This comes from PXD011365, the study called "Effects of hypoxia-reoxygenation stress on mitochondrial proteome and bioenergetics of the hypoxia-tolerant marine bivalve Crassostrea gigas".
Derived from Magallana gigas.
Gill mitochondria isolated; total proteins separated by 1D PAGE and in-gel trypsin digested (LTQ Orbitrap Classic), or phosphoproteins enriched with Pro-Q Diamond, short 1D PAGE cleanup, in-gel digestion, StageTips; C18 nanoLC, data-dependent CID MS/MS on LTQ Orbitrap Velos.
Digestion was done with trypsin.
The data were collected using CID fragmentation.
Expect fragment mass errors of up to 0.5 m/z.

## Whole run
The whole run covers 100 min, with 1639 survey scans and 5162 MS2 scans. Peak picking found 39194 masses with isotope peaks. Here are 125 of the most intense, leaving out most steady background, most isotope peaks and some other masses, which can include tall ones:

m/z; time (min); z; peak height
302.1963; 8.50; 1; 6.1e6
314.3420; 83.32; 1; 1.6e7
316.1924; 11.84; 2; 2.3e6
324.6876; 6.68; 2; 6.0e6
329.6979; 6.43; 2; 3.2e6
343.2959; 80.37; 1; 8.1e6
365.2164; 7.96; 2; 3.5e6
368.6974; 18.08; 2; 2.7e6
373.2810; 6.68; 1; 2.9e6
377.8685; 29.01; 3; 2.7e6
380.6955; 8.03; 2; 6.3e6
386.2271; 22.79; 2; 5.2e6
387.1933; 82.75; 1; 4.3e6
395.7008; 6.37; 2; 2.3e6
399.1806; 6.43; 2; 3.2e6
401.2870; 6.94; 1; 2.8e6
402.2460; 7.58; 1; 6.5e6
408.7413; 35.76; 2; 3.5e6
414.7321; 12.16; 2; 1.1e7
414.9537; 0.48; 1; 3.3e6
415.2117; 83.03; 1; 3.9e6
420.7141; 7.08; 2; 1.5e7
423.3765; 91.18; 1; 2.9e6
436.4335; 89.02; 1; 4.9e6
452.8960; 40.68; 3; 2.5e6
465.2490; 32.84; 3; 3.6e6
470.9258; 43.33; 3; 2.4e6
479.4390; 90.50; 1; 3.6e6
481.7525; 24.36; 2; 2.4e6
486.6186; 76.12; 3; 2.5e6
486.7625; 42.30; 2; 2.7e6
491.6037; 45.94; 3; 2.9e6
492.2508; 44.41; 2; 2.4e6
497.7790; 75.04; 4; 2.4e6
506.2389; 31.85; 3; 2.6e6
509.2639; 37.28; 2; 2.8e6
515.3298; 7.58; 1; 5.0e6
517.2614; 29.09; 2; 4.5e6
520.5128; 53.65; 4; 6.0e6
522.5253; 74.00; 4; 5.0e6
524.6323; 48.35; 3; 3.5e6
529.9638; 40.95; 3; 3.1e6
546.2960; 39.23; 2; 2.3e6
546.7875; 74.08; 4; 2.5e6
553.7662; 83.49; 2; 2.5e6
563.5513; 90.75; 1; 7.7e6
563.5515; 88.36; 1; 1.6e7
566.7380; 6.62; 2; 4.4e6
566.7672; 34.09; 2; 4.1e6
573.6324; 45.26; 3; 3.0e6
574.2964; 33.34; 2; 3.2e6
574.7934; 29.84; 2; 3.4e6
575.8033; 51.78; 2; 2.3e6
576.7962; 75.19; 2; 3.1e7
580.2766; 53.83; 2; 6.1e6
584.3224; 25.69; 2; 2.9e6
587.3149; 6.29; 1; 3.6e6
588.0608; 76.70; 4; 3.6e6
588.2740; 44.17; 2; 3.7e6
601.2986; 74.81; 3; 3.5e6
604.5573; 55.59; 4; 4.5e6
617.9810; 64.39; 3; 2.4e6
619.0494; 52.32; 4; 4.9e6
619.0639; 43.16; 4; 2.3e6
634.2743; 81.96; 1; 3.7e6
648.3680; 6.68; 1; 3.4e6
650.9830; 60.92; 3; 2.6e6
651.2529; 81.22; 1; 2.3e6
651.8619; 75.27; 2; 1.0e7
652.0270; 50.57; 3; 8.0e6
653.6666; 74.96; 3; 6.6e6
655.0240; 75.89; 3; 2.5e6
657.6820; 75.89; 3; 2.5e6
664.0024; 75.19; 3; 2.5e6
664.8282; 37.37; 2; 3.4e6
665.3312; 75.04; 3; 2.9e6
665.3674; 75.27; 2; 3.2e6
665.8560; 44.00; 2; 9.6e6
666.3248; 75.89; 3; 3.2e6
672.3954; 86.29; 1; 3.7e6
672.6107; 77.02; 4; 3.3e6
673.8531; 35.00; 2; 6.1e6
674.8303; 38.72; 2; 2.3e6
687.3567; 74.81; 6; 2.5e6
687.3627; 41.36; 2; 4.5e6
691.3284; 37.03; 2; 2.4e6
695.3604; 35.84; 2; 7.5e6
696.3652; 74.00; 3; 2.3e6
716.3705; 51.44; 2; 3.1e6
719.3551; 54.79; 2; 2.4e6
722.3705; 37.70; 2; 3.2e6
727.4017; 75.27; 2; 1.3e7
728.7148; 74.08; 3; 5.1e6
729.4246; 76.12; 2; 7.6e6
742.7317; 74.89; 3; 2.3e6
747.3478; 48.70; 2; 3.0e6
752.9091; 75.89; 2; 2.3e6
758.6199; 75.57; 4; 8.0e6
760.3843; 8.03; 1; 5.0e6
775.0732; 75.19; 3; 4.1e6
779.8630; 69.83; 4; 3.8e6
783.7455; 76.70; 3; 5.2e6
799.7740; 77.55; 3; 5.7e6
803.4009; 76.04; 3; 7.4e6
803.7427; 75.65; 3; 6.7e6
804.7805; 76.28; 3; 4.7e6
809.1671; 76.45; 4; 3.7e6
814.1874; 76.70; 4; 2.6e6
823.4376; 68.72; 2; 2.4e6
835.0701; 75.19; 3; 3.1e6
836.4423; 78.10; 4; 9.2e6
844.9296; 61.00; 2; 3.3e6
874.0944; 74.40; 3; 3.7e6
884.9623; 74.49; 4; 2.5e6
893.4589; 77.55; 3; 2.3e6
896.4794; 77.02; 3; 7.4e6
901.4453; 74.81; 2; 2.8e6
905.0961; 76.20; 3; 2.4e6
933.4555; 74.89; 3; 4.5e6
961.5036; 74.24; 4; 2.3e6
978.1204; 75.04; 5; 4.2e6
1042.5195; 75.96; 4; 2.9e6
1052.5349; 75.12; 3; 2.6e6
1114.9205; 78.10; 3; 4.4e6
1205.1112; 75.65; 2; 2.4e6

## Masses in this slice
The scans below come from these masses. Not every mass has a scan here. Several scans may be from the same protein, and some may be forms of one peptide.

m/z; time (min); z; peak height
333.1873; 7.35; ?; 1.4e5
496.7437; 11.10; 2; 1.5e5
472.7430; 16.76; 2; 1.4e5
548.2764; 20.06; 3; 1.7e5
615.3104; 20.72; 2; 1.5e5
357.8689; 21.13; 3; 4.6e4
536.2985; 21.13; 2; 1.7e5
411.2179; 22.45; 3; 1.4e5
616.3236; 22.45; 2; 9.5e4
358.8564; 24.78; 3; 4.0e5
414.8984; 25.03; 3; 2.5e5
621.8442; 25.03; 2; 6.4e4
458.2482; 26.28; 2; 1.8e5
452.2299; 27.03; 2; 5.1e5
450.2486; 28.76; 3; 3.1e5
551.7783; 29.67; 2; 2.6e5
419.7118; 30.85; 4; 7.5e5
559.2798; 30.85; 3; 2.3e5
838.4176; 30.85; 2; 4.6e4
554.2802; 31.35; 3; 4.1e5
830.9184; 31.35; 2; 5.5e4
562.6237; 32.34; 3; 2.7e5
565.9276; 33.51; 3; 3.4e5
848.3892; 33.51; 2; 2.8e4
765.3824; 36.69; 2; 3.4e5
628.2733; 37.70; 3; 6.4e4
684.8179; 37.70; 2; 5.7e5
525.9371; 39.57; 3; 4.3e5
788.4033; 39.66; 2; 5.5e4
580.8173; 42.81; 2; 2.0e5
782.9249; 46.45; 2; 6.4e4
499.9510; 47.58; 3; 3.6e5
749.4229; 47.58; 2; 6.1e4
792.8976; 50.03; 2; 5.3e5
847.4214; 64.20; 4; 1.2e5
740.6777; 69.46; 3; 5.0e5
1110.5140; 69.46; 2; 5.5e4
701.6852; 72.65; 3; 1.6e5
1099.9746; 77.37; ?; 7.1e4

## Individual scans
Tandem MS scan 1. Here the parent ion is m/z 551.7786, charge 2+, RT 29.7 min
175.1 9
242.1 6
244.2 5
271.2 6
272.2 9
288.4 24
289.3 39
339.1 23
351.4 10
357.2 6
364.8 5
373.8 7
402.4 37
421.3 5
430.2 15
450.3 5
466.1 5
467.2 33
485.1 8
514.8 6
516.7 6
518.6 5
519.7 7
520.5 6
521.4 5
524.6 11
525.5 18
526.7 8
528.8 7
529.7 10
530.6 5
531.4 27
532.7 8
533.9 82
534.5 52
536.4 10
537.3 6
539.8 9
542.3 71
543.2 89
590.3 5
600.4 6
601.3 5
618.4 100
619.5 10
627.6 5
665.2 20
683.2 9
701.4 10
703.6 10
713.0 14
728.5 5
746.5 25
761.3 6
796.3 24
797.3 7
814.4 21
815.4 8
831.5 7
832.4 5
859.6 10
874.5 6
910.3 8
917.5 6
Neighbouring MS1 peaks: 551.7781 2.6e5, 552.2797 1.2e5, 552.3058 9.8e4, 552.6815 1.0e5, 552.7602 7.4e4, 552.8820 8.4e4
Explained peaks:
| m/z | ion |
|---|---|
| 175.1 | y1+ |
| 289.3 | y2+ |
| 402.4 | y3+ |
| 531.4 | y4+ |
| 618.4 | y5+ |
| 746.5 | y6+ |
| 373.8 | y6++ |
| 859.6 | y7+ |
| 244.2 | b2+ |
| 357.2 | b3+ |
| 701.4 | b6+ |
| 814.4 | b7+ |
| 271.2 | y2-H2O+ |
| 272.2 | y2-NH3+ |
| 600.4 | y5-H2O+ |
| 728.5 | y6-H2O+ |
| 543.2 | p-H2O++ |
| 619.5 | y5+ isotope |
| 815.4 | b7+ isotope |
Matches:
1) ENLQSEINR (prob. 99%)
Source protein: Rootletin-like coiled-coil domain-containing protein (A0A8W8K042, Magallana gigas)

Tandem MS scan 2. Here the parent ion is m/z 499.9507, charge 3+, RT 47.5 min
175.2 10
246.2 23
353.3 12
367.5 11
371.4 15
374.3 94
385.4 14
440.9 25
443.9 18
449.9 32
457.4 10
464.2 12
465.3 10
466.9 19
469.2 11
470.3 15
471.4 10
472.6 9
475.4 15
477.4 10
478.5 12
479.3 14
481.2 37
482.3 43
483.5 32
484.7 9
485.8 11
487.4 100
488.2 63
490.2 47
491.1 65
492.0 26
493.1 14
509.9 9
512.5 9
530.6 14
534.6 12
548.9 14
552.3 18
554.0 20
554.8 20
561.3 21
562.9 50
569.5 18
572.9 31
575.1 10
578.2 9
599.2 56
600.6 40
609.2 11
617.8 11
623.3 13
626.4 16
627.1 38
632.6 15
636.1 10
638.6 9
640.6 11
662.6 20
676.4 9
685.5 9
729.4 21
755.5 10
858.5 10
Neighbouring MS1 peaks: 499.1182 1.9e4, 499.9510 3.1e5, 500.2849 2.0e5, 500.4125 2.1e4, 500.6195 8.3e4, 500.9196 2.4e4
Explained peaks:
| m/z | ion |
|---|---|
| 175.2 | y1+ |
| 246.2 | y2+ |
| 374.3 | y3+ |
| 487.4 | y4+ |
| 600.6 | y5+ |
| 729.4 | y6+ |
| 858.5 | y7+ |
| 685.5 | y12++ |
| 569.5 | b5+ |
| 449.9 | b8++ |
| 562.9 | b10++ |
| 627.1 | b11++ |
| 662.6 | b12++ |
| 470.3 | y4-NH3+ |
| 440.9 | b8-H2O++ |
| 554.0 | b10-H2O++ |
| 385.4 | b7++ or b3+ |
Matches:
1) QKQALAEELLQAR (prob. 99%)
Source protein: Rootletin-like coiled-coil domain-containing protein (A0A8W8K042, Magallana gigas)

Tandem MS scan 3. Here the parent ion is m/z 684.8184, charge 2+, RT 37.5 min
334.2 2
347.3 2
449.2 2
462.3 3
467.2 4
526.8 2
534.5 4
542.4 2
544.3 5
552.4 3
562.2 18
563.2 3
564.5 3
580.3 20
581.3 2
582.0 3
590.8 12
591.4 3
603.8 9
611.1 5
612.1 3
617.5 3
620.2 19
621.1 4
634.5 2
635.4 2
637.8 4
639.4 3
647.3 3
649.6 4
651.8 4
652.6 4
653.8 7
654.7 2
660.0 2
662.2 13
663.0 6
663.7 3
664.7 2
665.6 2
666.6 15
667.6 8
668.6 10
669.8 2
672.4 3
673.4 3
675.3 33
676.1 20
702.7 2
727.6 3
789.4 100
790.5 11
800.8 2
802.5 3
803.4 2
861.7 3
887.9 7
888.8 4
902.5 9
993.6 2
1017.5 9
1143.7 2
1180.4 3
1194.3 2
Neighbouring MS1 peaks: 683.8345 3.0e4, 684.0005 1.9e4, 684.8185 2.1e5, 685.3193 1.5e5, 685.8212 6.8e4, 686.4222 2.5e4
Explained peaks:
| m/z | ion |
|---|---|
| 347.3 | y3+ |
| 462.3 | y4+ |
| 789.4 | y7+ |
| 902.5 | y8+ |
| 1017.5 | y9+ |
| 590.8 | y10++ |
| 634.5 | y11++ |
| 467.2 | b4+ |
| 580.3 | b5+ |
| 334.2 | b3-H2O+ |
| 562.2 | b5-H2O+ |
| 552.4 | a5+ |
| 581.3 | b5+ isotope |
| 790.5 | y7+ isotope |
Matches:
1) TSYDLPETDTAR (prob. 99%)
Source protein: Rootletin-like coiled-coil domain-containing protein (A0A8W8K042, Magallana gigas)

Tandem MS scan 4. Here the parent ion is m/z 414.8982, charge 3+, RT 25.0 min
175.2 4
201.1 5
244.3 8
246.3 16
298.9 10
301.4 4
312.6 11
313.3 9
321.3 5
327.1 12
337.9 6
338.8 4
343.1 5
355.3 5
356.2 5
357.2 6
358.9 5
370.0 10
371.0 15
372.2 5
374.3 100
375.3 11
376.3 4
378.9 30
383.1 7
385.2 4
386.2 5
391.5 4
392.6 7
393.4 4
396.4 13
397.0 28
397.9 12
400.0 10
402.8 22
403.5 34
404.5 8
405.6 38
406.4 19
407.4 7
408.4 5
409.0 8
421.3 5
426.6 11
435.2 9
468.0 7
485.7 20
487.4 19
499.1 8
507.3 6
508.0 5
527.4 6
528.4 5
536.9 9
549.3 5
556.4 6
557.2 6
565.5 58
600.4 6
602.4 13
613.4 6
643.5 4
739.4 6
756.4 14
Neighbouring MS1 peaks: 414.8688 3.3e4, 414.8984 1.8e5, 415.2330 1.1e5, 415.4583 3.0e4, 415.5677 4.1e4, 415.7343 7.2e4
Explained peaks:
| m/z | ion |
|---|---|
| 175.2 | y1+ |
| 246.3 | y2+ |
| 374.3 | y3+ |
| 487.4 | y4+ |
| 602.4 | y5+ |
| 536.9 | y9++ |
| 565.5 | y10++ |
| 527.4 | b5+ |
| 321.3 | b6++ |
| 756.4 | b7+ |
| 378.9 | b7++ |
| 435.2 | b8++ |
| 357.2 | y3-NH3+ |
| 375.3 | y3+ isotope |
Matches:
1) LGKEVNDLQAR (prob. 99%)
Source protein: Rootletin-like coiled-coil domain-containing protein (A0A8W8K042, Magallana gigas)

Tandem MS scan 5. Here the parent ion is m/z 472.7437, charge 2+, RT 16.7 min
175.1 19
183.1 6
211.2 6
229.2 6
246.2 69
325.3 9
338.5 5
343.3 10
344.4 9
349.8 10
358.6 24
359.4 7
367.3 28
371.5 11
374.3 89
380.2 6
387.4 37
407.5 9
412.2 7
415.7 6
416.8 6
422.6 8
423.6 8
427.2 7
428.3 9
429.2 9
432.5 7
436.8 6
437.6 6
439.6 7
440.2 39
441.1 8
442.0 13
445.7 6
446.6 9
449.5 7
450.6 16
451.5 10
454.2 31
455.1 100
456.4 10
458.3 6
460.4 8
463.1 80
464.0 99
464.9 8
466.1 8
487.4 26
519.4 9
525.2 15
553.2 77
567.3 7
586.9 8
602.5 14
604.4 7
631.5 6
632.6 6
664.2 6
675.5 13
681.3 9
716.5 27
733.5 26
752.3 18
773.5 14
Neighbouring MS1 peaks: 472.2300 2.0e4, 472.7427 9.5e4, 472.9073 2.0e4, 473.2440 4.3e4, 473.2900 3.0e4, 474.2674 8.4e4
Against scan 4, the neutral mass is about 298.20 Da lighter. The peaks in common include that scan's y1+, y2+, y3+, y4+ and y5+. Moved by the same mass: scan 4's b7+ to 458.3 (b4+ here).
Explained peaks:
| m/z | ion |
|---|---|
| 175.1 | y1+ |
| 246.2 | y2+ |
| 374.3 | y3+ |
| 487.4 | y4+ |
| 602.5 | y5+ |
| 716.5 | y6+ |
| 343.3 | b3+ |
| 458.3 | b4+ |
| 211.2 | b2-H2O+ |
| 325.3 | b3-H2O+ |
| 440.2 | b4-H2O+ |
| 752.3 | b7-H2O+ |
| 464.0 | p-H2O++ |
| 441.1 | b4-H2O+ isotope |
Matches:
1) EVNDLQAR (prob. 99%)
Source protein: Rootletin-like coiled-coil domain-containing protein (A0A8W8K042, Magallana gigas)

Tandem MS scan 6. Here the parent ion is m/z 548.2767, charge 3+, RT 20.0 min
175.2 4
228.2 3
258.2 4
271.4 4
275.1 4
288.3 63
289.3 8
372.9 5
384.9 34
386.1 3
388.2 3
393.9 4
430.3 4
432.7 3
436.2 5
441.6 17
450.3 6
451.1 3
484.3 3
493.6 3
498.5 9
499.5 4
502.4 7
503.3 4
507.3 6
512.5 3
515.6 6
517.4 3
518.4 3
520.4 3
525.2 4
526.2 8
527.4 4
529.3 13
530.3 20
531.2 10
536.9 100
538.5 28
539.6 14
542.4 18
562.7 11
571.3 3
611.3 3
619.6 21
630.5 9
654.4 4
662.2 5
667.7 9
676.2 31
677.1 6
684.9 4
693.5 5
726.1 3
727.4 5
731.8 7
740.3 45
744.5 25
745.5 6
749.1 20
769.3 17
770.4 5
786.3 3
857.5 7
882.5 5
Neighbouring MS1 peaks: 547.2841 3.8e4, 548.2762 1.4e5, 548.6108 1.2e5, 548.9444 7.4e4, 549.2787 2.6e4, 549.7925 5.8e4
Explained peaks:
| m/z | ion |
|---|---|
| 275.1 | y2+ |
| 388.2 | y3+ |
| 502.4 | y4+ |
| 630.5 | y5+ |
| 744.5 | y6+ |
| 372.9 | y6++ |
| 857.5 | y7+ |
| 693.5 | y11++ |
| 786.3 | b6+ |
| 393.9 | b6++ |
| 450.3 | b7++ |
| 507.3 | b8++ |
| 571.3 | b9++ |
| 525.2 | b4-H2O+ |
| 526.2 | b4-NH3+ |
| 769.3 | b6-NH3+ |
| 384.9 | b6-H2O++ |
| 498.5 | b8-H2O++ |
| 619.6 | b10-H2O++ |
| 441.6 | b7-H2O++ or b7-NH3++ |
| 562.7 | b9-H2O++ or b9-NH3++ |
| 676.2 | b11-H2O++ or b11-NH3++ |
| 740.3 | b12-H2O++ or b12-NH3++ |
| 749.1 | b12++ or y12-H2O++ |
| 745.5 | y6+ isotope |
| 770.4 | b6-NH3+ isotope |
Matches:
1) QEREQDLNQNIQK (prob. 99%)
Source protein: Rootletin-like coiled-coil domain-containing protein (A0A8W8K042, Magallana gigas)

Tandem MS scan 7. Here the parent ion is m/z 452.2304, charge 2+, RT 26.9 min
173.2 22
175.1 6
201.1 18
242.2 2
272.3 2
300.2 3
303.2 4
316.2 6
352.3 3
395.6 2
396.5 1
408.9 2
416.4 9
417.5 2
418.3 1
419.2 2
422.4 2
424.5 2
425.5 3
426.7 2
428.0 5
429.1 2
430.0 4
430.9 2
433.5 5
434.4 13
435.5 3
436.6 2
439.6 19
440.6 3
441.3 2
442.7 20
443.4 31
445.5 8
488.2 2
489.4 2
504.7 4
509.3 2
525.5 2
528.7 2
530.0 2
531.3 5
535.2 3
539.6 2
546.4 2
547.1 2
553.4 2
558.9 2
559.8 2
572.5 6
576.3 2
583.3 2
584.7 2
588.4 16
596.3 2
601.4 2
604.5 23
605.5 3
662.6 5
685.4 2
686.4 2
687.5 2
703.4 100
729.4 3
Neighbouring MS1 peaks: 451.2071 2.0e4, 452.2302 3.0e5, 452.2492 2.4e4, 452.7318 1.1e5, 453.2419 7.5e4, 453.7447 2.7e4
Explained peaks:
| m/z | ion |
|---|---|
| 175.1 | y1+ |
| 303.2 | y2+ |
| 416.4 | y3+ |
| 531.3 | y4+ |
| 588.4 | y5+ |
| 703.4 | y6+ |
| 201.1 | b2+ |
| 316.2 | b3+ |
| 488.2 | b5+ |
| 729.4 | b7+ |
| 685.4 | y6-H2O+ |
| 173.2 | a2+ |
| 443.4 | p-H2O++ |
| 417.5 | y3+ isotope |
Matches:
1) SLDGDLQR (prob. 98%)
Source protein: Rootletin-like coiled-coil domain-containing protein (A0A8W8K042, Magallana gigas)

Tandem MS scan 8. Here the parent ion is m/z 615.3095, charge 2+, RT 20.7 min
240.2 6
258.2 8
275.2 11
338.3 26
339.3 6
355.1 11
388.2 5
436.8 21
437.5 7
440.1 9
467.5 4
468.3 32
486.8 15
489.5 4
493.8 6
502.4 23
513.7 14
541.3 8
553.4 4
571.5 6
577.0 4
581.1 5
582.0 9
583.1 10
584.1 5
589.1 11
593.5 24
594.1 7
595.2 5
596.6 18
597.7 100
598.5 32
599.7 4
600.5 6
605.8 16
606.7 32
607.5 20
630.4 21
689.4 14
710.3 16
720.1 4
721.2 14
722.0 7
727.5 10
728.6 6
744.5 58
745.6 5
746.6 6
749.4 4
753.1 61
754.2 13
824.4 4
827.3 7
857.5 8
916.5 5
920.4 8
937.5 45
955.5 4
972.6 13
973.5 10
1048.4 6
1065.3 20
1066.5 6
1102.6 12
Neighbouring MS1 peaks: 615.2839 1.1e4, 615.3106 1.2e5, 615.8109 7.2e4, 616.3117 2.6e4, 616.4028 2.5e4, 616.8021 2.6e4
Relative to scan 6, this peptide measures about 413.20 Da lighter. The peaks in common include scan 6's y2+, y3+, y4+, y5+, y6+ and y7+. Moved by the same mass, divided by the ion's charge: scan 6's y11++ to 486.8 (y8++ here).
Explained peaks:
| m/z | ion |
|---|---|
| 275.2 | y2+ |
| 388.2 | y3+ |
| 502.4 | y4+ |
| 630.4 | y5+ |
| 744.5 | y6+ |
| 857.5 | y7+ |
| 972.6 | y8+ |
| 486.8 | y8++ |
| 258.2 | b2+ |
| 955.5 | b8+ |
| 727.5 | y6-NH3+ |
| 240.2 | b2-H2O+ |
| 355.1 | b3-H2O+ |
| 468.3 | b4-H2O+ |
| 710.3 | b6-H2O+ |
| 824.4 | b7-H2O+ |
| 937.5 | b8-H2O+ |
| 606.7 | p-H2O++ |
| 745.6 | y6+ isotope |
Matches:
1) EQDLNQNIQK (prob. 99%)
Source protein: Rootletin-like coiled-coil domain-containing protein (A0A8W8K042, Magallana gigas)

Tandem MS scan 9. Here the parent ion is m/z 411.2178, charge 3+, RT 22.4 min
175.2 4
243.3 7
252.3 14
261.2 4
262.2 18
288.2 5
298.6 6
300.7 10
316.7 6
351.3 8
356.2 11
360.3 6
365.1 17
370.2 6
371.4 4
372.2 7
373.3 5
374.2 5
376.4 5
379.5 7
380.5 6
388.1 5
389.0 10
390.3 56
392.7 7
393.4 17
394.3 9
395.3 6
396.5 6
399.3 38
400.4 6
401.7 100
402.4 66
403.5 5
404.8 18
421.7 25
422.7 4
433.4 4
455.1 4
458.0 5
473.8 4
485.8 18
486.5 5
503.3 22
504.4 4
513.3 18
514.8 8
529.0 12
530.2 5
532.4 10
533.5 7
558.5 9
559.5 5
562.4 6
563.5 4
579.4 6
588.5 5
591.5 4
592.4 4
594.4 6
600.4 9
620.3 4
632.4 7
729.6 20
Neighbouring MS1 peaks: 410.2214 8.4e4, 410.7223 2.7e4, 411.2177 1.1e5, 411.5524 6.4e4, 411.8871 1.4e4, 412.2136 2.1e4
Explained peaks:
| m/z | ion |
|---|---|
| 175.2 | y1+ |
| 262.2 | y2+ |
| 390.3 | y3+ |
| 503.3 | y4+ |
| 252.3 | y4++ |
| 632.4 | y5+ |
| 316.7 | y5++ |
| 360.3 | y6++ |
| 513.3 | b4+ |
| 600.4 | b5+ |
| 300.7 | b5++ |
| 729.6 | b6+ |
| 365.1 | b6++ |
| 421.7 | b7++ |
| 485.8 | b8++ |
| 351.3 | y6-H2O++ |
| 356.2 | b6-H2O++ |
| 504.4 | y4+ isotope |
Matches:
1) NREISELQSR (prob. 99%)
Source protein: Rootletin-like coiled-coil domain-containing protein (A0A8W8K042, Magallana gigas)

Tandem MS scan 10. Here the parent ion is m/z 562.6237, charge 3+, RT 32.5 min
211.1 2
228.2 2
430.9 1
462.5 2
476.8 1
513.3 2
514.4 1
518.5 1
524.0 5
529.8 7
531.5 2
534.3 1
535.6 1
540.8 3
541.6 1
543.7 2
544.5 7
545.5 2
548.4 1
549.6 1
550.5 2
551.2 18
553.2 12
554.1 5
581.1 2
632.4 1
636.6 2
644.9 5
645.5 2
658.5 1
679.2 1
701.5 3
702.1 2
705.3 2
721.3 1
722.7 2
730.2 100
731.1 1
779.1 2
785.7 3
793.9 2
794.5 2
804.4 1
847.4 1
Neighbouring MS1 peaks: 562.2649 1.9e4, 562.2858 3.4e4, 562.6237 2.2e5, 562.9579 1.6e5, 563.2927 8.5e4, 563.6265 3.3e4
Explained peaks:
| m/z | ion |
|---|---|
| 581.1 | y10++ |
| 644.9 | y11++ |
| 701.5 | y12++ |
| 730.2 | y13++ |
| 529.8 | y14+++ |
| 228.2 | b2+ |
| 211.1 | b2-NH3+ |
Matches:
1) VQGLQNEVADSDVRR (prob. 99%)
Source protein: Rootletin-like coiled-coil domain-containing protein (A0A8W8K042, Magallana gigas)

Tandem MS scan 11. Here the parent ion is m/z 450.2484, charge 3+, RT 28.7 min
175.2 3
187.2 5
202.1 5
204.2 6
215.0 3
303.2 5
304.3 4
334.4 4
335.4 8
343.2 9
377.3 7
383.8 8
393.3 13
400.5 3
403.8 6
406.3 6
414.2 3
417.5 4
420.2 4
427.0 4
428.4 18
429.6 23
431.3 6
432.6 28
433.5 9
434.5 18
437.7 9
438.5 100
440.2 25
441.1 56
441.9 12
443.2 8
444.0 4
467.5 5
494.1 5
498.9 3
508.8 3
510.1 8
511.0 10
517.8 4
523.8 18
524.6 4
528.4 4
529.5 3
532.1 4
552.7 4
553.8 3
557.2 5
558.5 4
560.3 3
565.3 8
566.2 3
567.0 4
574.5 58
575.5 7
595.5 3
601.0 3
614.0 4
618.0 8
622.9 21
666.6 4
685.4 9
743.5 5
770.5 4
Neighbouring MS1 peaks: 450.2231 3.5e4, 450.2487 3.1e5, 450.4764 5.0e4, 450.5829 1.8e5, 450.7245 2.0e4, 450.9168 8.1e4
Explained peaks:
| m/z | ion |
|---|---|
| 434.5 | y4+ |
| 523.8 | y9++ |
| 574.5 | y10++ |
| 202.1 | b2+ |
| 303.2 | b3+ |
| 565.3 | y10-H2O++ |
Matches:
1) NSTIKEELVSTK (prob. 45%)
2) something else (prob. 55%)
Source protein: Rootletin-like coiled-coil domain-containing protein (A0A8W8K042, Magallana gigas), if the peptide is right

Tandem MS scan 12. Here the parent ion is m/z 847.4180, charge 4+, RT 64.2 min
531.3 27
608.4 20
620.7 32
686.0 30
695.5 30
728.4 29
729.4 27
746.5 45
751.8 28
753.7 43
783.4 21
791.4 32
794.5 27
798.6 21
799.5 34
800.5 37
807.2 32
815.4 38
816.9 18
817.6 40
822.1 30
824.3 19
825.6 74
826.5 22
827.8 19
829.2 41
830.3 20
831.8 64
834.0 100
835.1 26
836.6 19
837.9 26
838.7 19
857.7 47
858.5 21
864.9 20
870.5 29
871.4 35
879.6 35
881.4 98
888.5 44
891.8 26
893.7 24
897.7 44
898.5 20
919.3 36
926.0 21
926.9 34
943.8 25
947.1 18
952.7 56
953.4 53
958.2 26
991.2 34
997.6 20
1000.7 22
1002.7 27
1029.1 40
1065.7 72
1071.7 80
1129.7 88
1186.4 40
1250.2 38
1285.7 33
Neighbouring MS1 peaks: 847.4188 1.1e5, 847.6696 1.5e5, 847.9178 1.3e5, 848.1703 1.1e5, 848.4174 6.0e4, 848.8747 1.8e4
Explained peaks:
| m/z | ion |
|---|---|
| 531.3 | y4+ |
| 746.5 | y6+ |
| 817.6 | y7+ |
| 888.5 | y8+ |
| 1129.7 | y10+ |
| 943.8 | y16++ |
| 997.6 | b8+ |
| 620.7 | b10++ |
| 686.0 | b11++ |
| 1065.7 | b17++ |
| 1186.4 | b19++ |
| 791.4 | b19+++ |
| 1250.2 | b20++ |
| 834.0 | b20+++ |
| 1285.7 | b21++ |
| 857.7 | b21+++ |
| 881.4 | b22+++ |
| 728.4 | y6-H2O+ |
| 608.4 | b5-H2O+ |
| 815.4 | y14++ or b13++ |
| 879.6 | y15++ or b14++ |
Matches:
1) IRNELNEQIEMMQQENEKLQAANTDLQR (prob. 99%)
Source protein: Rootletin-like coiled-coil domain-containing protein (A0A8W8K042, Magallana gigas)

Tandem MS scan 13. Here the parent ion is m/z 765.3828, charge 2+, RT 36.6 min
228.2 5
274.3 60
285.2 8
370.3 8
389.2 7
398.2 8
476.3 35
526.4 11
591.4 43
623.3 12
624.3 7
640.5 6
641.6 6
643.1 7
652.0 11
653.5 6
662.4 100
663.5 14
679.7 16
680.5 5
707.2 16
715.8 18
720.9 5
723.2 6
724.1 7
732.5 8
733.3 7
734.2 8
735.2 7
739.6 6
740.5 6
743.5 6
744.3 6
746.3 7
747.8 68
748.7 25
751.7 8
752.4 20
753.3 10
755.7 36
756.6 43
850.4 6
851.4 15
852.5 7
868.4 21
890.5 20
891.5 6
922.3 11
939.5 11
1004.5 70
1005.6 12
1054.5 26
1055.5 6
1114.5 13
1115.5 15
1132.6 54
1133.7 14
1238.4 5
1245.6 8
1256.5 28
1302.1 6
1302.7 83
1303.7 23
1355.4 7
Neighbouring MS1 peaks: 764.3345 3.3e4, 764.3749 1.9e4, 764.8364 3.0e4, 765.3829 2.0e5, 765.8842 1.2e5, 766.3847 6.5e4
Explained peaks:
| m/z | ion |
|---|---|
| 274.3 | y2+ |
| 389.2 | y3+ |
| 476.3 | y4+ |
| 591.4 | y5+ |
| 662.4 | y6+ |
| 890.5 | y8+ |
| 1004.5 | y9+ |
| 1132.6 | y10+ |
| 1245.6 | y11+ |
| 1302.7 | y12+ |
| 652.0 | y12++ |
| 715.8 | y13++ |
| 228.2 | b2+ |
| 285.2 | b3+ |
| 398.2 | b4+ |
| 526.4 | b5+ |
| 640.5 | b6+ |
| 868.4 | b8+ |
| 939.5 | b9+ |
| 1054.5 | b10+ |
| 1256.5 | b12+ |
| 743.5 | y7-H2O+ |
| 1114.5 | y10-H2O+ |
| 1115.5 | y10-NH3+ |
| 623.3 | b6-NH3+ |
| 752.4 | b7-NH3+ |
| 850.4 | b8-H2O+ |
| 851.4 | b8-NH3+ |
| 370.3 | a4+ |
| 756.6 | p-H2O++ |
| 663.5 | y6+ isotope |
| 753.3 | b7-NH3+ isotope |
| 852.5 | b8-NH3+ isotope |
| 891.5 | y8+ isotope |
| 1005.6 | y9+ isotope |
| 1055.5 | b10+ isotope |
| 1133.7 | y10+ isotope |
| 1303.7 | y12+ isotope |
Matches:
1) VQGLQNEVADSDVR (prob. 99%)
Source protein: Rootletin-like coiled-coil domain-containing protein (A0A8W8K042, Magallana gigas)

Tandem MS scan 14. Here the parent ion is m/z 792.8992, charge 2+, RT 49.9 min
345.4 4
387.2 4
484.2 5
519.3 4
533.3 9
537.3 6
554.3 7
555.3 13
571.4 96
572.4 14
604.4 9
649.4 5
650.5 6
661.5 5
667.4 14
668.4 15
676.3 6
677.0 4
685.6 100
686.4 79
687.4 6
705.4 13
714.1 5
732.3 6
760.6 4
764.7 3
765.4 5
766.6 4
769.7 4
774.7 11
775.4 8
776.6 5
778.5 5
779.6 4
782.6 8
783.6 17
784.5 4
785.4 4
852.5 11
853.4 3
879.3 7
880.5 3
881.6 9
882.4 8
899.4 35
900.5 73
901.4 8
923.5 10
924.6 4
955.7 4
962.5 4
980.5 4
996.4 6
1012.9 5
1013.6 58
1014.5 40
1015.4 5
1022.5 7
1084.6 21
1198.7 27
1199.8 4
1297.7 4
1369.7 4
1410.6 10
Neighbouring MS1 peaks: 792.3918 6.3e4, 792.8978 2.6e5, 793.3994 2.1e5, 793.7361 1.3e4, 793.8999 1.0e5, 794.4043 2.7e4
Explained peaks:
| m/z | ion |
|---|---|
| 345.4 | y3+ |
| 571.4 | y5+ |
| 686.4 | y6+ |
| 785.4 | y7+ |
| 900.5 | y8+ |
| 1013.6 | y9+ |
| 1084.6 | y10+ |
| 1198.7 | y11+ |
| 1297.7 | y12+ |
| 649.4 | y12++ |
| 387.2 | b4+ |
| 899.4 | b9+ |
| 1410.6 | b14+ |
| 484.2 | b5-NH3+ |
| 555.3 | b6-NH3+ |
| 667.4 | b7-H2O+ |
| 881.6 | b9-H2O+ |
| 668.4 | b7-NH3+ or y6-H2O+ |
| 687.4 | y6+ isotope |
| 901.4 | y8+ isotope |
| 1199.8 | y11+ isotope |
Matches:
1) TGEVNALDVDPEAVR (prob. 99%)
Source protein: Rootletin-like coiled-coil domain-containing protein (A0A8W8K042, Magallana gigas)

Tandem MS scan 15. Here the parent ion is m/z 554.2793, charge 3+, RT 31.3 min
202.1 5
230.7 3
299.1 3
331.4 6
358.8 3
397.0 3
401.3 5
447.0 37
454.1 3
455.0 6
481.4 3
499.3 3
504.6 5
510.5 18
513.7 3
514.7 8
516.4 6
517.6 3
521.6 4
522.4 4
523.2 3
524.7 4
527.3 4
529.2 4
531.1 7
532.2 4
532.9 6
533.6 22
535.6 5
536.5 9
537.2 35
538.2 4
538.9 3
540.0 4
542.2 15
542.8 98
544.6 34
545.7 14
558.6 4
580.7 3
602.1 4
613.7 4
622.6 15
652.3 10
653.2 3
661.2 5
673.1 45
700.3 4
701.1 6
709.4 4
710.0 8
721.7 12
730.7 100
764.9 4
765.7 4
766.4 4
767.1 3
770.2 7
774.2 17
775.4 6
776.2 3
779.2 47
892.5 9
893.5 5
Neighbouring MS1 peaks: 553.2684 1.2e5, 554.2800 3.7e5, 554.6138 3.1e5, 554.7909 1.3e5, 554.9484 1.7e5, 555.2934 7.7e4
Explained peaks:
| m/z | ion |
|---|---|
| 514.7 | y8++ |
| 622.6 | y10++ |
| 673.1 | y11++ |
| 730.7 | y12++ |
| 774.2 | y13++ |
| 202.1 | b2+ |
| 510.5 | y13-H2O+++ |
| 299.1 | b3-H2O+ |
| 721.7 | y12-H2O++ or y12-NH3++ |
Matches:
1) NSDTQSQVLLDRER (prob. 95%)
Source protein: Rootletin-like coiled-coil domain-containing protein (A0A8W8K042, Magallana gigas)

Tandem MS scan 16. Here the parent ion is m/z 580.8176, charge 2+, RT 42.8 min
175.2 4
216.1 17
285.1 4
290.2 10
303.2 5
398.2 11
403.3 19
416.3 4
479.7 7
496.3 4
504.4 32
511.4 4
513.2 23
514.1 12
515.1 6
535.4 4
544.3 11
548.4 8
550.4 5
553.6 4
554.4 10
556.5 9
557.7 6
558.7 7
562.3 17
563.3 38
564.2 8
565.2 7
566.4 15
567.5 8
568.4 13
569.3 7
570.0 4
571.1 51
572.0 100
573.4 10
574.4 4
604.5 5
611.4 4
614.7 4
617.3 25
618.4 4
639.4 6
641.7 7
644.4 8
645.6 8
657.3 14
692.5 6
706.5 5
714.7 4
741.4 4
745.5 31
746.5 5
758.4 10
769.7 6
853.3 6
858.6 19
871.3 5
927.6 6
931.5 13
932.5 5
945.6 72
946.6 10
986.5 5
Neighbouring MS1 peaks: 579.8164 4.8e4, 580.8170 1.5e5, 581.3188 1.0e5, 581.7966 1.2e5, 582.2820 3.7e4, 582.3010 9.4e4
Explained peaks:
| m/z | ion |
|---|---|
| 175.2 | y1+ |
| 290.2 | y2+ |
| 403.3 | y3+ |
| 504.4 | y4+ |
| 617.3 | y5+ |
| 745.5 | y6+ |
| 858.6 | y7+ |
| 945.6 | y8+ |
| 216.1 | b2+ |
| 303.2 | b3+ |
| 416.3 | b4+ |
| 544.3 | b5+ |
| 657.3 | b6+ |
| 758.4 | b7+ |
| 986.5 | b9+ |
| 927.6 | y8-H2O+ |
| 285.1 | b3-H2O+ |
| 398.2 | b4-H2O+ |
| 639.4 | b6-H2O+ |
| 741.4 | b7-NH3+ |
| 572.0 | p-H2O++ |
| 618.4 | y5+ isotope |
| 746.5 | y6+ isotope |
| 946.6 | y8+ isotope |
Matches:
1) SQSLQLTIDR (prob. 99%)
Source protein: Rootletin-like coiled-coil domain-containing protein (A0A8W8K042, Magallana gigas)

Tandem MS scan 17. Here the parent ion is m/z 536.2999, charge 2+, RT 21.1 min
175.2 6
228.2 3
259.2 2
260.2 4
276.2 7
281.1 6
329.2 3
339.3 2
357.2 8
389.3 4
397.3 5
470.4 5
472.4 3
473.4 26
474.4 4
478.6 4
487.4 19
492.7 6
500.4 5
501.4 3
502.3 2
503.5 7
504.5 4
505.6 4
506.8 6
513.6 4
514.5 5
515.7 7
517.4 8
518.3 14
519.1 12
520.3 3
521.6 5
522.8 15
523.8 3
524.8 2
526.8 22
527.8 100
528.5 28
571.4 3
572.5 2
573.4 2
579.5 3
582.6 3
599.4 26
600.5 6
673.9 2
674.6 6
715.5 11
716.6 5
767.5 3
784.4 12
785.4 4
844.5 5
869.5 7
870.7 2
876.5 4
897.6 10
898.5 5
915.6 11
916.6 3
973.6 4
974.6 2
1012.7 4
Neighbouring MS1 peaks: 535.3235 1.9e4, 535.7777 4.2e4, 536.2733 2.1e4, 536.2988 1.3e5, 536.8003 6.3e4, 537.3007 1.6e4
Explained peaks:
| m/z | ion |
|---|---|
| 175.2 | y1+ |
| 473.4 | y4+ |
| 715.5 | y6+ |
| 844.5 | y7+ |
| 915.6 | y8+ |
| 228.2 | b2+ |
| 357.2 | b3+ |
| 470.4 | b4+ |
| 599.4 | b5+ |
| 784.4 | b7+ |
| 897.6 | b8+ |
| 339.3 | b3-H2O+ |
| 767.5 | b7-NH3+ |
| 329.2 | a3+ |
| 571.4 | a5+ |
| 527.8 | p-H2O++ |
| 474.4 | y4+ isotope |
| 600.5 | b5+ isotope |
| 716.6 | y6+ isotope |
| 785.4 | b7+ isotope |
| 916.6 | y8+ isotope |
Matches:
1) RAELEGQLR (prob. 99%)
Source protein: Rootletin-like coiled-coil domain-containing protein (A0A8W8K042, Magallana gigas)

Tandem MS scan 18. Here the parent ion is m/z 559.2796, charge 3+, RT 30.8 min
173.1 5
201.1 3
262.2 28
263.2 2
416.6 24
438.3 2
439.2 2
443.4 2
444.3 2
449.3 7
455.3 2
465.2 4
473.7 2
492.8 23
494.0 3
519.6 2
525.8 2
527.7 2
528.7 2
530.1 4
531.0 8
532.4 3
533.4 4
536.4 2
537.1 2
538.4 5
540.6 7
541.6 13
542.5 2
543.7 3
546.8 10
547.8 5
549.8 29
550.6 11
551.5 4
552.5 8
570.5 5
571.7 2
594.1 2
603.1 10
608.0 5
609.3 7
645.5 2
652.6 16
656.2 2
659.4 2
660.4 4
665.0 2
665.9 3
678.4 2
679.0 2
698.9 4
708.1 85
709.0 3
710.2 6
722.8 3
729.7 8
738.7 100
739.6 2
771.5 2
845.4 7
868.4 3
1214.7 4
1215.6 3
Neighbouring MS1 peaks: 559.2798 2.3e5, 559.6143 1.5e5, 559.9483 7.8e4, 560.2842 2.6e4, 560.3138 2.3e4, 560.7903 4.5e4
Explained peaks:
| m/z | ion |
|---|---|
| 262.2 | y2+ |
| 416.6 | y7++ |
| 538.4 | y9++ |
| 603.1 | y10++ |
| 652.6 | y11++ |
| 738.7 | y13++ |
| 492.8 | y13+++ |
| 201.1 | b2+ |
| 845.4 | b8+ |
| 708.1 | b13++ |
| 173.1 | a2+ |
| 729.7 | y13-H2O++ or y13-NH3++ |
Matches:
1) SLGDVEEDKRGIDSR (prob. 99%)
Source protein: Rootletin-like coiled-coil domain-containing protein (A0A8W8K042, Magallana gigas)

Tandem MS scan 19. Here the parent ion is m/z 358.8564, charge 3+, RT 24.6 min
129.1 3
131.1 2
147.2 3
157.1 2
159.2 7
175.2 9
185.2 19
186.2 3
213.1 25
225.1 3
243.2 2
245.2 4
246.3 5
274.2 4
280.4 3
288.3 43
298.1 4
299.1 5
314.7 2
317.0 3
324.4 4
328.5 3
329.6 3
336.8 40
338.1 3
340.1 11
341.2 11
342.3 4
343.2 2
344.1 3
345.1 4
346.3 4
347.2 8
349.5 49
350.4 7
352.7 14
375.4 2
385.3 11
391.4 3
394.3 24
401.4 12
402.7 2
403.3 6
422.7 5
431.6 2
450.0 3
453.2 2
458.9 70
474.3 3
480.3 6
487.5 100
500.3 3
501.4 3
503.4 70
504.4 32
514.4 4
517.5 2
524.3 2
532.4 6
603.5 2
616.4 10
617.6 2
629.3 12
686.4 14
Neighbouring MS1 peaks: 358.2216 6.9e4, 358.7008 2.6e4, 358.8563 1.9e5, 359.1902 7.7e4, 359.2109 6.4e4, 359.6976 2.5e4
Explained peaks:
| m/z | ion |
|---|---|
| 175.2 | y1+ |
| 288.3 | y2+ |
| 280.4 | y4++ |
| 401.4 | y6++ |
| 458.9 | y7++ |
| 487.5 | y8++ |
| 159.2 | b2+ |
| 274.2 | b3+ |
| 394.3 | b7++ |
| 131.1 | a2+ |
| 336.8 | y5++ or b6++ |
| 385.3 | y3-H2O+ or b7-H2O++ |
Matches:
1) TGDEIRDIR (prob. 99%)
Source protein: Rootletin-like coiled-coil domain-containing protein (A0A8W8K042, Magallana gigas)

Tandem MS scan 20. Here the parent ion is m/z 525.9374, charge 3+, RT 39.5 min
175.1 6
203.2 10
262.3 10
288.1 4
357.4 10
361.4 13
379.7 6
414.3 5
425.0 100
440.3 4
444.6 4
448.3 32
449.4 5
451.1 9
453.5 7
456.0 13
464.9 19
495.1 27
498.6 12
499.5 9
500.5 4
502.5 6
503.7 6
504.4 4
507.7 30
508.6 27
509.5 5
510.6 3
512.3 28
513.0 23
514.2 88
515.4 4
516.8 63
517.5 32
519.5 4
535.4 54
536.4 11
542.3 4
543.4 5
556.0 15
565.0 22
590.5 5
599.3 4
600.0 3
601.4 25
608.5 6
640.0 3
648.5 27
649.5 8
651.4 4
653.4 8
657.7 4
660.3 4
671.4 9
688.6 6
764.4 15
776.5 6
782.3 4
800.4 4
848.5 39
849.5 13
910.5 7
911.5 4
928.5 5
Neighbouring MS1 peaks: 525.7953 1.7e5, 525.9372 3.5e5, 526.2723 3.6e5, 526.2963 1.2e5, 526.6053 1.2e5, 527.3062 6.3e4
Explained peaks:
| m/z | ion |
|---|---|
| 262.3 | y2+ |
| 361.4 | y3+ |
| 448.3 | y4+ |
| 535.4 | y5+ |
| 648.5 | y6+ |
| 776.5 | y7+ |
| 453.5 | y8++ |
| 517.5 | y9++ |
| 543.4 | b5+ |
| 671.4 | b6+ |
| 928.5 | b8+ |
| 464.9 | b8++ |
| 608.5 | b11++ |
| 653.4 | b6-H2O+ |
| 456.0 | b8-H2O++ |
| 556.0 | b10-H2O++ |
| 565.0 | b10++ or y10-H2O++ |
| 449.4 | y4+ isotope |
| 536.4 | y5+ isotope |
| 649.5 | y6+ isotope |
Matches:
1) EKGDIQEQLSSVSR (prob. 99%)
Source protein: Rootletin-like coiled-coil domain-containing protein (A0A8W8K042, Magallana gigas)

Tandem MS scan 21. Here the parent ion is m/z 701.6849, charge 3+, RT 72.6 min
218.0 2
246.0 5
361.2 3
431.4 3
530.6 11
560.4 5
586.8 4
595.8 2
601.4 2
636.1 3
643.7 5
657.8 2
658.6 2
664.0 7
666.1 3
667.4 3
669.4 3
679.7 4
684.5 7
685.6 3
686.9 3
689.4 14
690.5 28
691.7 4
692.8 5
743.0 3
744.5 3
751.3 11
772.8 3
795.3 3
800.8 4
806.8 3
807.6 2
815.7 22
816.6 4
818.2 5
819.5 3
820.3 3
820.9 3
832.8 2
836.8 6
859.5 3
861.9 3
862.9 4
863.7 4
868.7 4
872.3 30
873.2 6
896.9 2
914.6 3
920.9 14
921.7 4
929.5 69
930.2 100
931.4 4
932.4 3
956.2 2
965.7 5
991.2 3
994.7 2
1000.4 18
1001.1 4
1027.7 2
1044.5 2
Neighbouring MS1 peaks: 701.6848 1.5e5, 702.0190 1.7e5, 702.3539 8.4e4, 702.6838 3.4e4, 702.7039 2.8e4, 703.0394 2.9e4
Explained peaks:
| m/z | ion |
|---|---|
| 689.4 | y5+ |
| 530.6 | y8++ |
| 751.3 | y12++ |
| 815.7 | y13++ |
| 872.3 | y14++ |
| 929.5 | y15++ |
| 246.0 | b2+ |
| 361.2 | b3+ |
| 1044.5 | b9+ |
| 218.0 | a2+ |
| 920.9 | y15-NH3++ or y15-H2O++ |
Matches:
1) NMDLENTLIKLEEEQQR (prob. 99%)
Source protein: Rootletin-like coiled-coil domain-containing protein (A0A8W8K042, Magallana gigas)

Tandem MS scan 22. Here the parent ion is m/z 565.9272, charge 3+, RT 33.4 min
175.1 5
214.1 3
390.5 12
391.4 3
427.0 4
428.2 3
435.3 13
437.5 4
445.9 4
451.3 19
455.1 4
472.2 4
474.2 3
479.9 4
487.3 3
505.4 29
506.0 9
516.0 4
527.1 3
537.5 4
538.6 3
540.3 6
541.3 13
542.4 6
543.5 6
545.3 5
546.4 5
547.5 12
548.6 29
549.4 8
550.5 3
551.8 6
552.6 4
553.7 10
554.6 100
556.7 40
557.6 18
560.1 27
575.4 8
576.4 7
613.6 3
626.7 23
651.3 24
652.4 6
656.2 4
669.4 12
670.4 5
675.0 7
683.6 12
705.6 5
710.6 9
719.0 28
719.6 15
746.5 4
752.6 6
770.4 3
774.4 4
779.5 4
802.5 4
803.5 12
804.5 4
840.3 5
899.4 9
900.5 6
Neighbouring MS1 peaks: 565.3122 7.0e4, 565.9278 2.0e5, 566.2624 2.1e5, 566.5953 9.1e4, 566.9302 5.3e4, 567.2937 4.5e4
Explained peaks:
| m/z | ion |
|---|---|
| 175.1 | y1+ |
| 435.3 | y3+ |
| 651.3 | y5+ |
| 779.5 | y6+ |
| 390.5 | y6++ |
| 505.4 | y8++ |
| 626.7 | y10++ |
| 683.6 | y11++ |
| 719.0 | y12++ |
| 540.3 | b5-H2O+ |
| 541.3 | b5-NH3+ |
| 669.4 | b6-H2O+ |
| 899.4 | b8-H2O+ |
| 560.1 | p-H2O+++ |
| 652.4 | y5+ isotope |
| 670.4 | b6-H2O+ isotope |
| 900.5 | b8-H2O+ isotope |
Matches:
1) QMANLETEKSEMER (prob. 99%)
Source protein: Rootletin-like coiled-coil domain-containing protein (A0A8W8K042, Magallana gigas)

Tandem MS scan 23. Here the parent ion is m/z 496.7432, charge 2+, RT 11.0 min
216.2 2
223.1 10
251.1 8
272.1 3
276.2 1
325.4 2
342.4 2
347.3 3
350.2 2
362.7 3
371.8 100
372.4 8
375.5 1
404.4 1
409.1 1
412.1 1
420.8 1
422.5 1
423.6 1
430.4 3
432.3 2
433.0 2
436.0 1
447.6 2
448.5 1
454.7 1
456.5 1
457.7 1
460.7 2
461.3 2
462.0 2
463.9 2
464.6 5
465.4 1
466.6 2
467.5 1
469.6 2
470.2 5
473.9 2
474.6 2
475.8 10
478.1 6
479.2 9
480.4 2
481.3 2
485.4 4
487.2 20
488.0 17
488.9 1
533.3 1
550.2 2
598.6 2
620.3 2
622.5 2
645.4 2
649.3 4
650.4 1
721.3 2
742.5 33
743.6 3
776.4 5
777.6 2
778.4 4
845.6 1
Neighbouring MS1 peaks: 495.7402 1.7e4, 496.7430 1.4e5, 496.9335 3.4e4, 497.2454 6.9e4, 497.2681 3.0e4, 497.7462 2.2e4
Explained peaks:
| m/z | ion |
|---|---|
| 272.1 | y2+ |
| 430.4 | y4+ |
| 645.4 | y6+ |
| 742.5 | y7+ |
| 371.8 | y7++ |
| 251.1 | b2+ |
| 223.1 | a2+ |
| 743.6 | y7+ isotope |
Matches:
1) SYPSQSAPR (prob. 90%)
Source protein: Rootletin-like coiled-coil domain-containing protein (A0A8W8K042, Magallana gigas)

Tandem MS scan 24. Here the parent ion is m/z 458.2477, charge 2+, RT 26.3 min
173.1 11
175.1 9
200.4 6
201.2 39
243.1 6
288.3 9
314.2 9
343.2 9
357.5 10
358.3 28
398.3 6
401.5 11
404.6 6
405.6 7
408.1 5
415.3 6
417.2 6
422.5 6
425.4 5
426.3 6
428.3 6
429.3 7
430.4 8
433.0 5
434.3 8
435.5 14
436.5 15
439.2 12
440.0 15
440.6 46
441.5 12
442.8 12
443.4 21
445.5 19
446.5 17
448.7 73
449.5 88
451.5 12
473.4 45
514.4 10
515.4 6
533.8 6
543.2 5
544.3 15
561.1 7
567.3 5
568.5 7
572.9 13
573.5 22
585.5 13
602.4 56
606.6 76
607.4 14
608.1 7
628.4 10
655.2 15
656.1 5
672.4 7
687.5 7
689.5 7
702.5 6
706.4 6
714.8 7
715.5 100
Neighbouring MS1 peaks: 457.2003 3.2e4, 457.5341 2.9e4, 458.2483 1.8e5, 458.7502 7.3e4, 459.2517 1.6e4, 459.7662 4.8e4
Compared with scan 17, this peptide measures about 156.10 Da lighter. Shared peaks include that scan's y1+, y4+ and y6+. Moved by the same mass: that scan's b3+ to 201.2 (b2+ here), b4+ to 314.2 (b3+ here), b5+ to 443.4 (b4+ here), b7+ to 628.4 (b6+ here).
Explained peaks:
| m/z | ion |
|---|---|
| 175.1 | y1+ |
| 288.3 | y2+ |
| 473.4 | y4+ |
| 602.4 | y5+ |
| 715.5 | y6+ |
| 358.3 | y6++ |
| 201.2 | b2+ |
| 314.2 | b3+ |
| 443.4 | b4+ |
| 628.4 | b6+ |
| 398.3 | y3-H2O+ |
| 173.1 | a2+ |
| 415.3 | a4+ |
| 449.5 | p-H2O++ |
Matches:
1) AELEGQLR (prob. 80%)
2) AELEGQIR (prob. 5%)
3) something else (prob. 15%)
Mass alone cannot separate the I and L versions.
Source protein: Rootletin-like coiled-coil domain-containing protein (A0A8W8K042, Magallana gigas)

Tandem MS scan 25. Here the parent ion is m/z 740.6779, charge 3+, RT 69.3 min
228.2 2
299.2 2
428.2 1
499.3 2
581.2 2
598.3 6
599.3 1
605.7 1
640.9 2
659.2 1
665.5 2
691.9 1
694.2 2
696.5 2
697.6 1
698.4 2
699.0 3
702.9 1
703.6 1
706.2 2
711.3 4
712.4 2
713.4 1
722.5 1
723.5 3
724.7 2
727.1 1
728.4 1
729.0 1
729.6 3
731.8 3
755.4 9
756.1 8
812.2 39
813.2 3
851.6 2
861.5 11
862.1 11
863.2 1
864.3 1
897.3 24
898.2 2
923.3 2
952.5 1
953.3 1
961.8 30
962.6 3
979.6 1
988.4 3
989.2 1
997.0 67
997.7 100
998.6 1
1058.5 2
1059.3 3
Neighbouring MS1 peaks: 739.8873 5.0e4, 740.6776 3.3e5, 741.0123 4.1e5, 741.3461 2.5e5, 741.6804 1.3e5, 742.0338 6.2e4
Explained peaks:
| m/z | ion |
|---|---|
| 755.4 | y13++ |
| 812.2 | y14++ |
| 861.5 | y15++ |
| 897.3 | y16++ |
| 961.8 | y17++ |
| 997.0 | y18++ |
| 228.2 | b2+ |
| 598.3 | b6+ |
| 711.3 | b7+ |
| 599.3 | b6+ isotope |
| 712.4 | b7+ isotope |
Matches:
1) NIAEAVINDADEFDGEEGRR (prob. 99%)
Source protein: Rootletin-like coiled-coil domain-containing protein (A0A8W8K042, Magallana gigas)

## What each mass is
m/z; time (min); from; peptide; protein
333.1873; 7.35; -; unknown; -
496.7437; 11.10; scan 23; SYPSQSAPR; Rootletin-like coiled-coil domain-containing protein (A0A8W8K042)
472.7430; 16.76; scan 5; EVNDLQAR; Rootletin-like coiled-coil domain-containing protein (A0A8W8K042)
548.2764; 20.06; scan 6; QEREQDLNQNIQK; Rootletin-like coiled-coil domain-containing protein (A0A8W8K042)
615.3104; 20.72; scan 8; EQDLNQNIQK; Rootletin-like coiled-coil domain-containing protein (A0A8W8K042)
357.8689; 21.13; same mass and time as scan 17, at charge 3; RAELEGQLR; Rootletin-like coiled-coil domain-containing protein (A0A8W8K042)
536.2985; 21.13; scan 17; RAELEGQLR; Rootletin-like coiled-coil domain-containing protein (A0A8W8K042)
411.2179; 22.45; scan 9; NREISELQSR; Rootletin-like coiled-coil domain-containing protein (A0A8W8K042)
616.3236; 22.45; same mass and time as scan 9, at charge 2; NREISELQSR; Rootletin-like coiled-coil domain-containing protein (A0A8W8K042)
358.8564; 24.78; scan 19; TGDEIRDIR; Rootletin-like coiled-coil domain-containing protein (A0A8W8K042)
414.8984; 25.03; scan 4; LGKEVNDLQAR; Rootletin-like coiled-coil domain-containing protein (A0A8W8K042)
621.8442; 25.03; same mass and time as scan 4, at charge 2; LGKEVNDLQAR; Rootletin-like coiled-coil domain-containing protein (A0A8W8K042)
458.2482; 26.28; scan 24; AELEGQLR (I or L uncertain); Rootletin-like coiled-coil domain-containing protein (A0A8W8K042)
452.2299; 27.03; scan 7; SLDGDLQR; Rootletin-like coiled-coil domain-containing protein (A0A8W8K042)
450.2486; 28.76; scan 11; NSTIKEELVSTK (only a guess); Rootletin-like coiled-coil domain-containing protein (A0A8W8K042), if the peptide is right
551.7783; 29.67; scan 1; ENLQSEINR; Rootletin-like coiled-coil domain-containing protein (A0A8W8K042)
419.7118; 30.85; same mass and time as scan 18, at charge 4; SLGDVEEDKRGIDSR; Rootletin-like coiled-coil domain-containing protein (A0A8W8K042)
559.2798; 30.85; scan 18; SLGDVEEDKRGIDSR; Rootletin-like coiled-coil domain-containing protein (A0A8W8K042)
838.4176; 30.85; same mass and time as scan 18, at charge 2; SLGDVEEDKRGIDSR; Rootletin-like coiled-coil domain-containing protein (A0A8W8K042)
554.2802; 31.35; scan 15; NSDTQSQVLLDRER; Rootletin-like coiled-coil domain-containing protein (A0A8W8K042)
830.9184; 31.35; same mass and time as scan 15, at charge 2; NSDTQSQVLLDRER; Rootletin-like coiled-coil domain-containing protein (A0A8W8K042)
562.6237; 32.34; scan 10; VQGLQNEVADSDVRR; Rootletin-like coiled-coil domain-containing protein (A0A8W8K042)
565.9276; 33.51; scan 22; QMANLETEKSEMER; Rootletin-like coiled-coil domain-containing protein (A0A8W8K042)
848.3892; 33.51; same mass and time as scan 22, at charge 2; QMANLETEKSEMER; Rootletin-like coiled-coil domain-containing protein (A0A8W8K042)
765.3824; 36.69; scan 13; VQGLQNEVADSDVR; Rootletin-like coiled-coil domain-containing protein (A0A8W8K042)
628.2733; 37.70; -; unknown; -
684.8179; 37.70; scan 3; TSYDLPETDTAR; Rootletin-like coiled-coil domain-containing protein (A0A8W8K042)
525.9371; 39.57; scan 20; EKGDIQEQLSSVSR; Rootletin-like coiled-coil domain-containing protein (A0A8W8K042)
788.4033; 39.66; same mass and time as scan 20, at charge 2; EKGDIQEQLSSVSR; Rootletin-like coiled-coil domain-containing protein (A0A8W8K042)
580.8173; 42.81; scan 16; SQSLQLTIDR; Rootletin-like coiled-coil domain-containing protein (A0A8W8K042)
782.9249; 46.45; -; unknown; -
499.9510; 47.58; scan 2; QKQALAEELLQAR; Rootletin-like coiled-coil domain-containing protein (A0A8W8K042)
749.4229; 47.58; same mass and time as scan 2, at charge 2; QKQALAEELLQAR; Rootletin-like coiled-coil domain-containing protein (A0A8W8K042)
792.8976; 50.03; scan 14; TGEVNALDVDPEAVR; Rootletin-like coiled-coil domain-containing protein (A0A8W8K042)
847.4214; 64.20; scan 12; IRNELNEQIEMMQQENEKLQAANTDLQR; Rootletin-like coiled-coil domain-containing protein (A0A8W8K042)
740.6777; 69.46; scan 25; NIAEAVINDADEFDGEEGRR; Rootletin-like coiled-coil domain-containing protein (A0A8W8K042)
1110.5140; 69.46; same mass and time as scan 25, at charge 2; NIAEAVINDADEFDGEEGRR; Rootletin-like coiled-coil domain-containing protein (A0A8W8K042)
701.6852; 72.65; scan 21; NMDLENTLIKLEEEQQR; Rootletin-like coiled-coil domain-containing protein (A0A8W8K042)
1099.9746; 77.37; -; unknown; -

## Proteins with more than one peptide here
- Scans 1, 2, 3, 4, 5, 6, 7, 8, 9, 10, 12, 13, 14, 15, 16, 17, 18, 19, 20, 21, 22, 23, 24 and 25: 24 peptides of Rootletin-like coiled-coil domain-containing protein (A0A8W8K042, Magallana gigas). These scans cover residues 258-274, 394-407, 421-430, 481-492, 507-526, 658-685, 875-901, 989-997, 1346-1356, 1565-1579, 1630-1644, 1731-1738, 1771-1780, 1862-1884, 1894-1906, 1924-1937, 2084-2092 and 2129-2137 of its 2173 residues. Scan 11 may belong here too.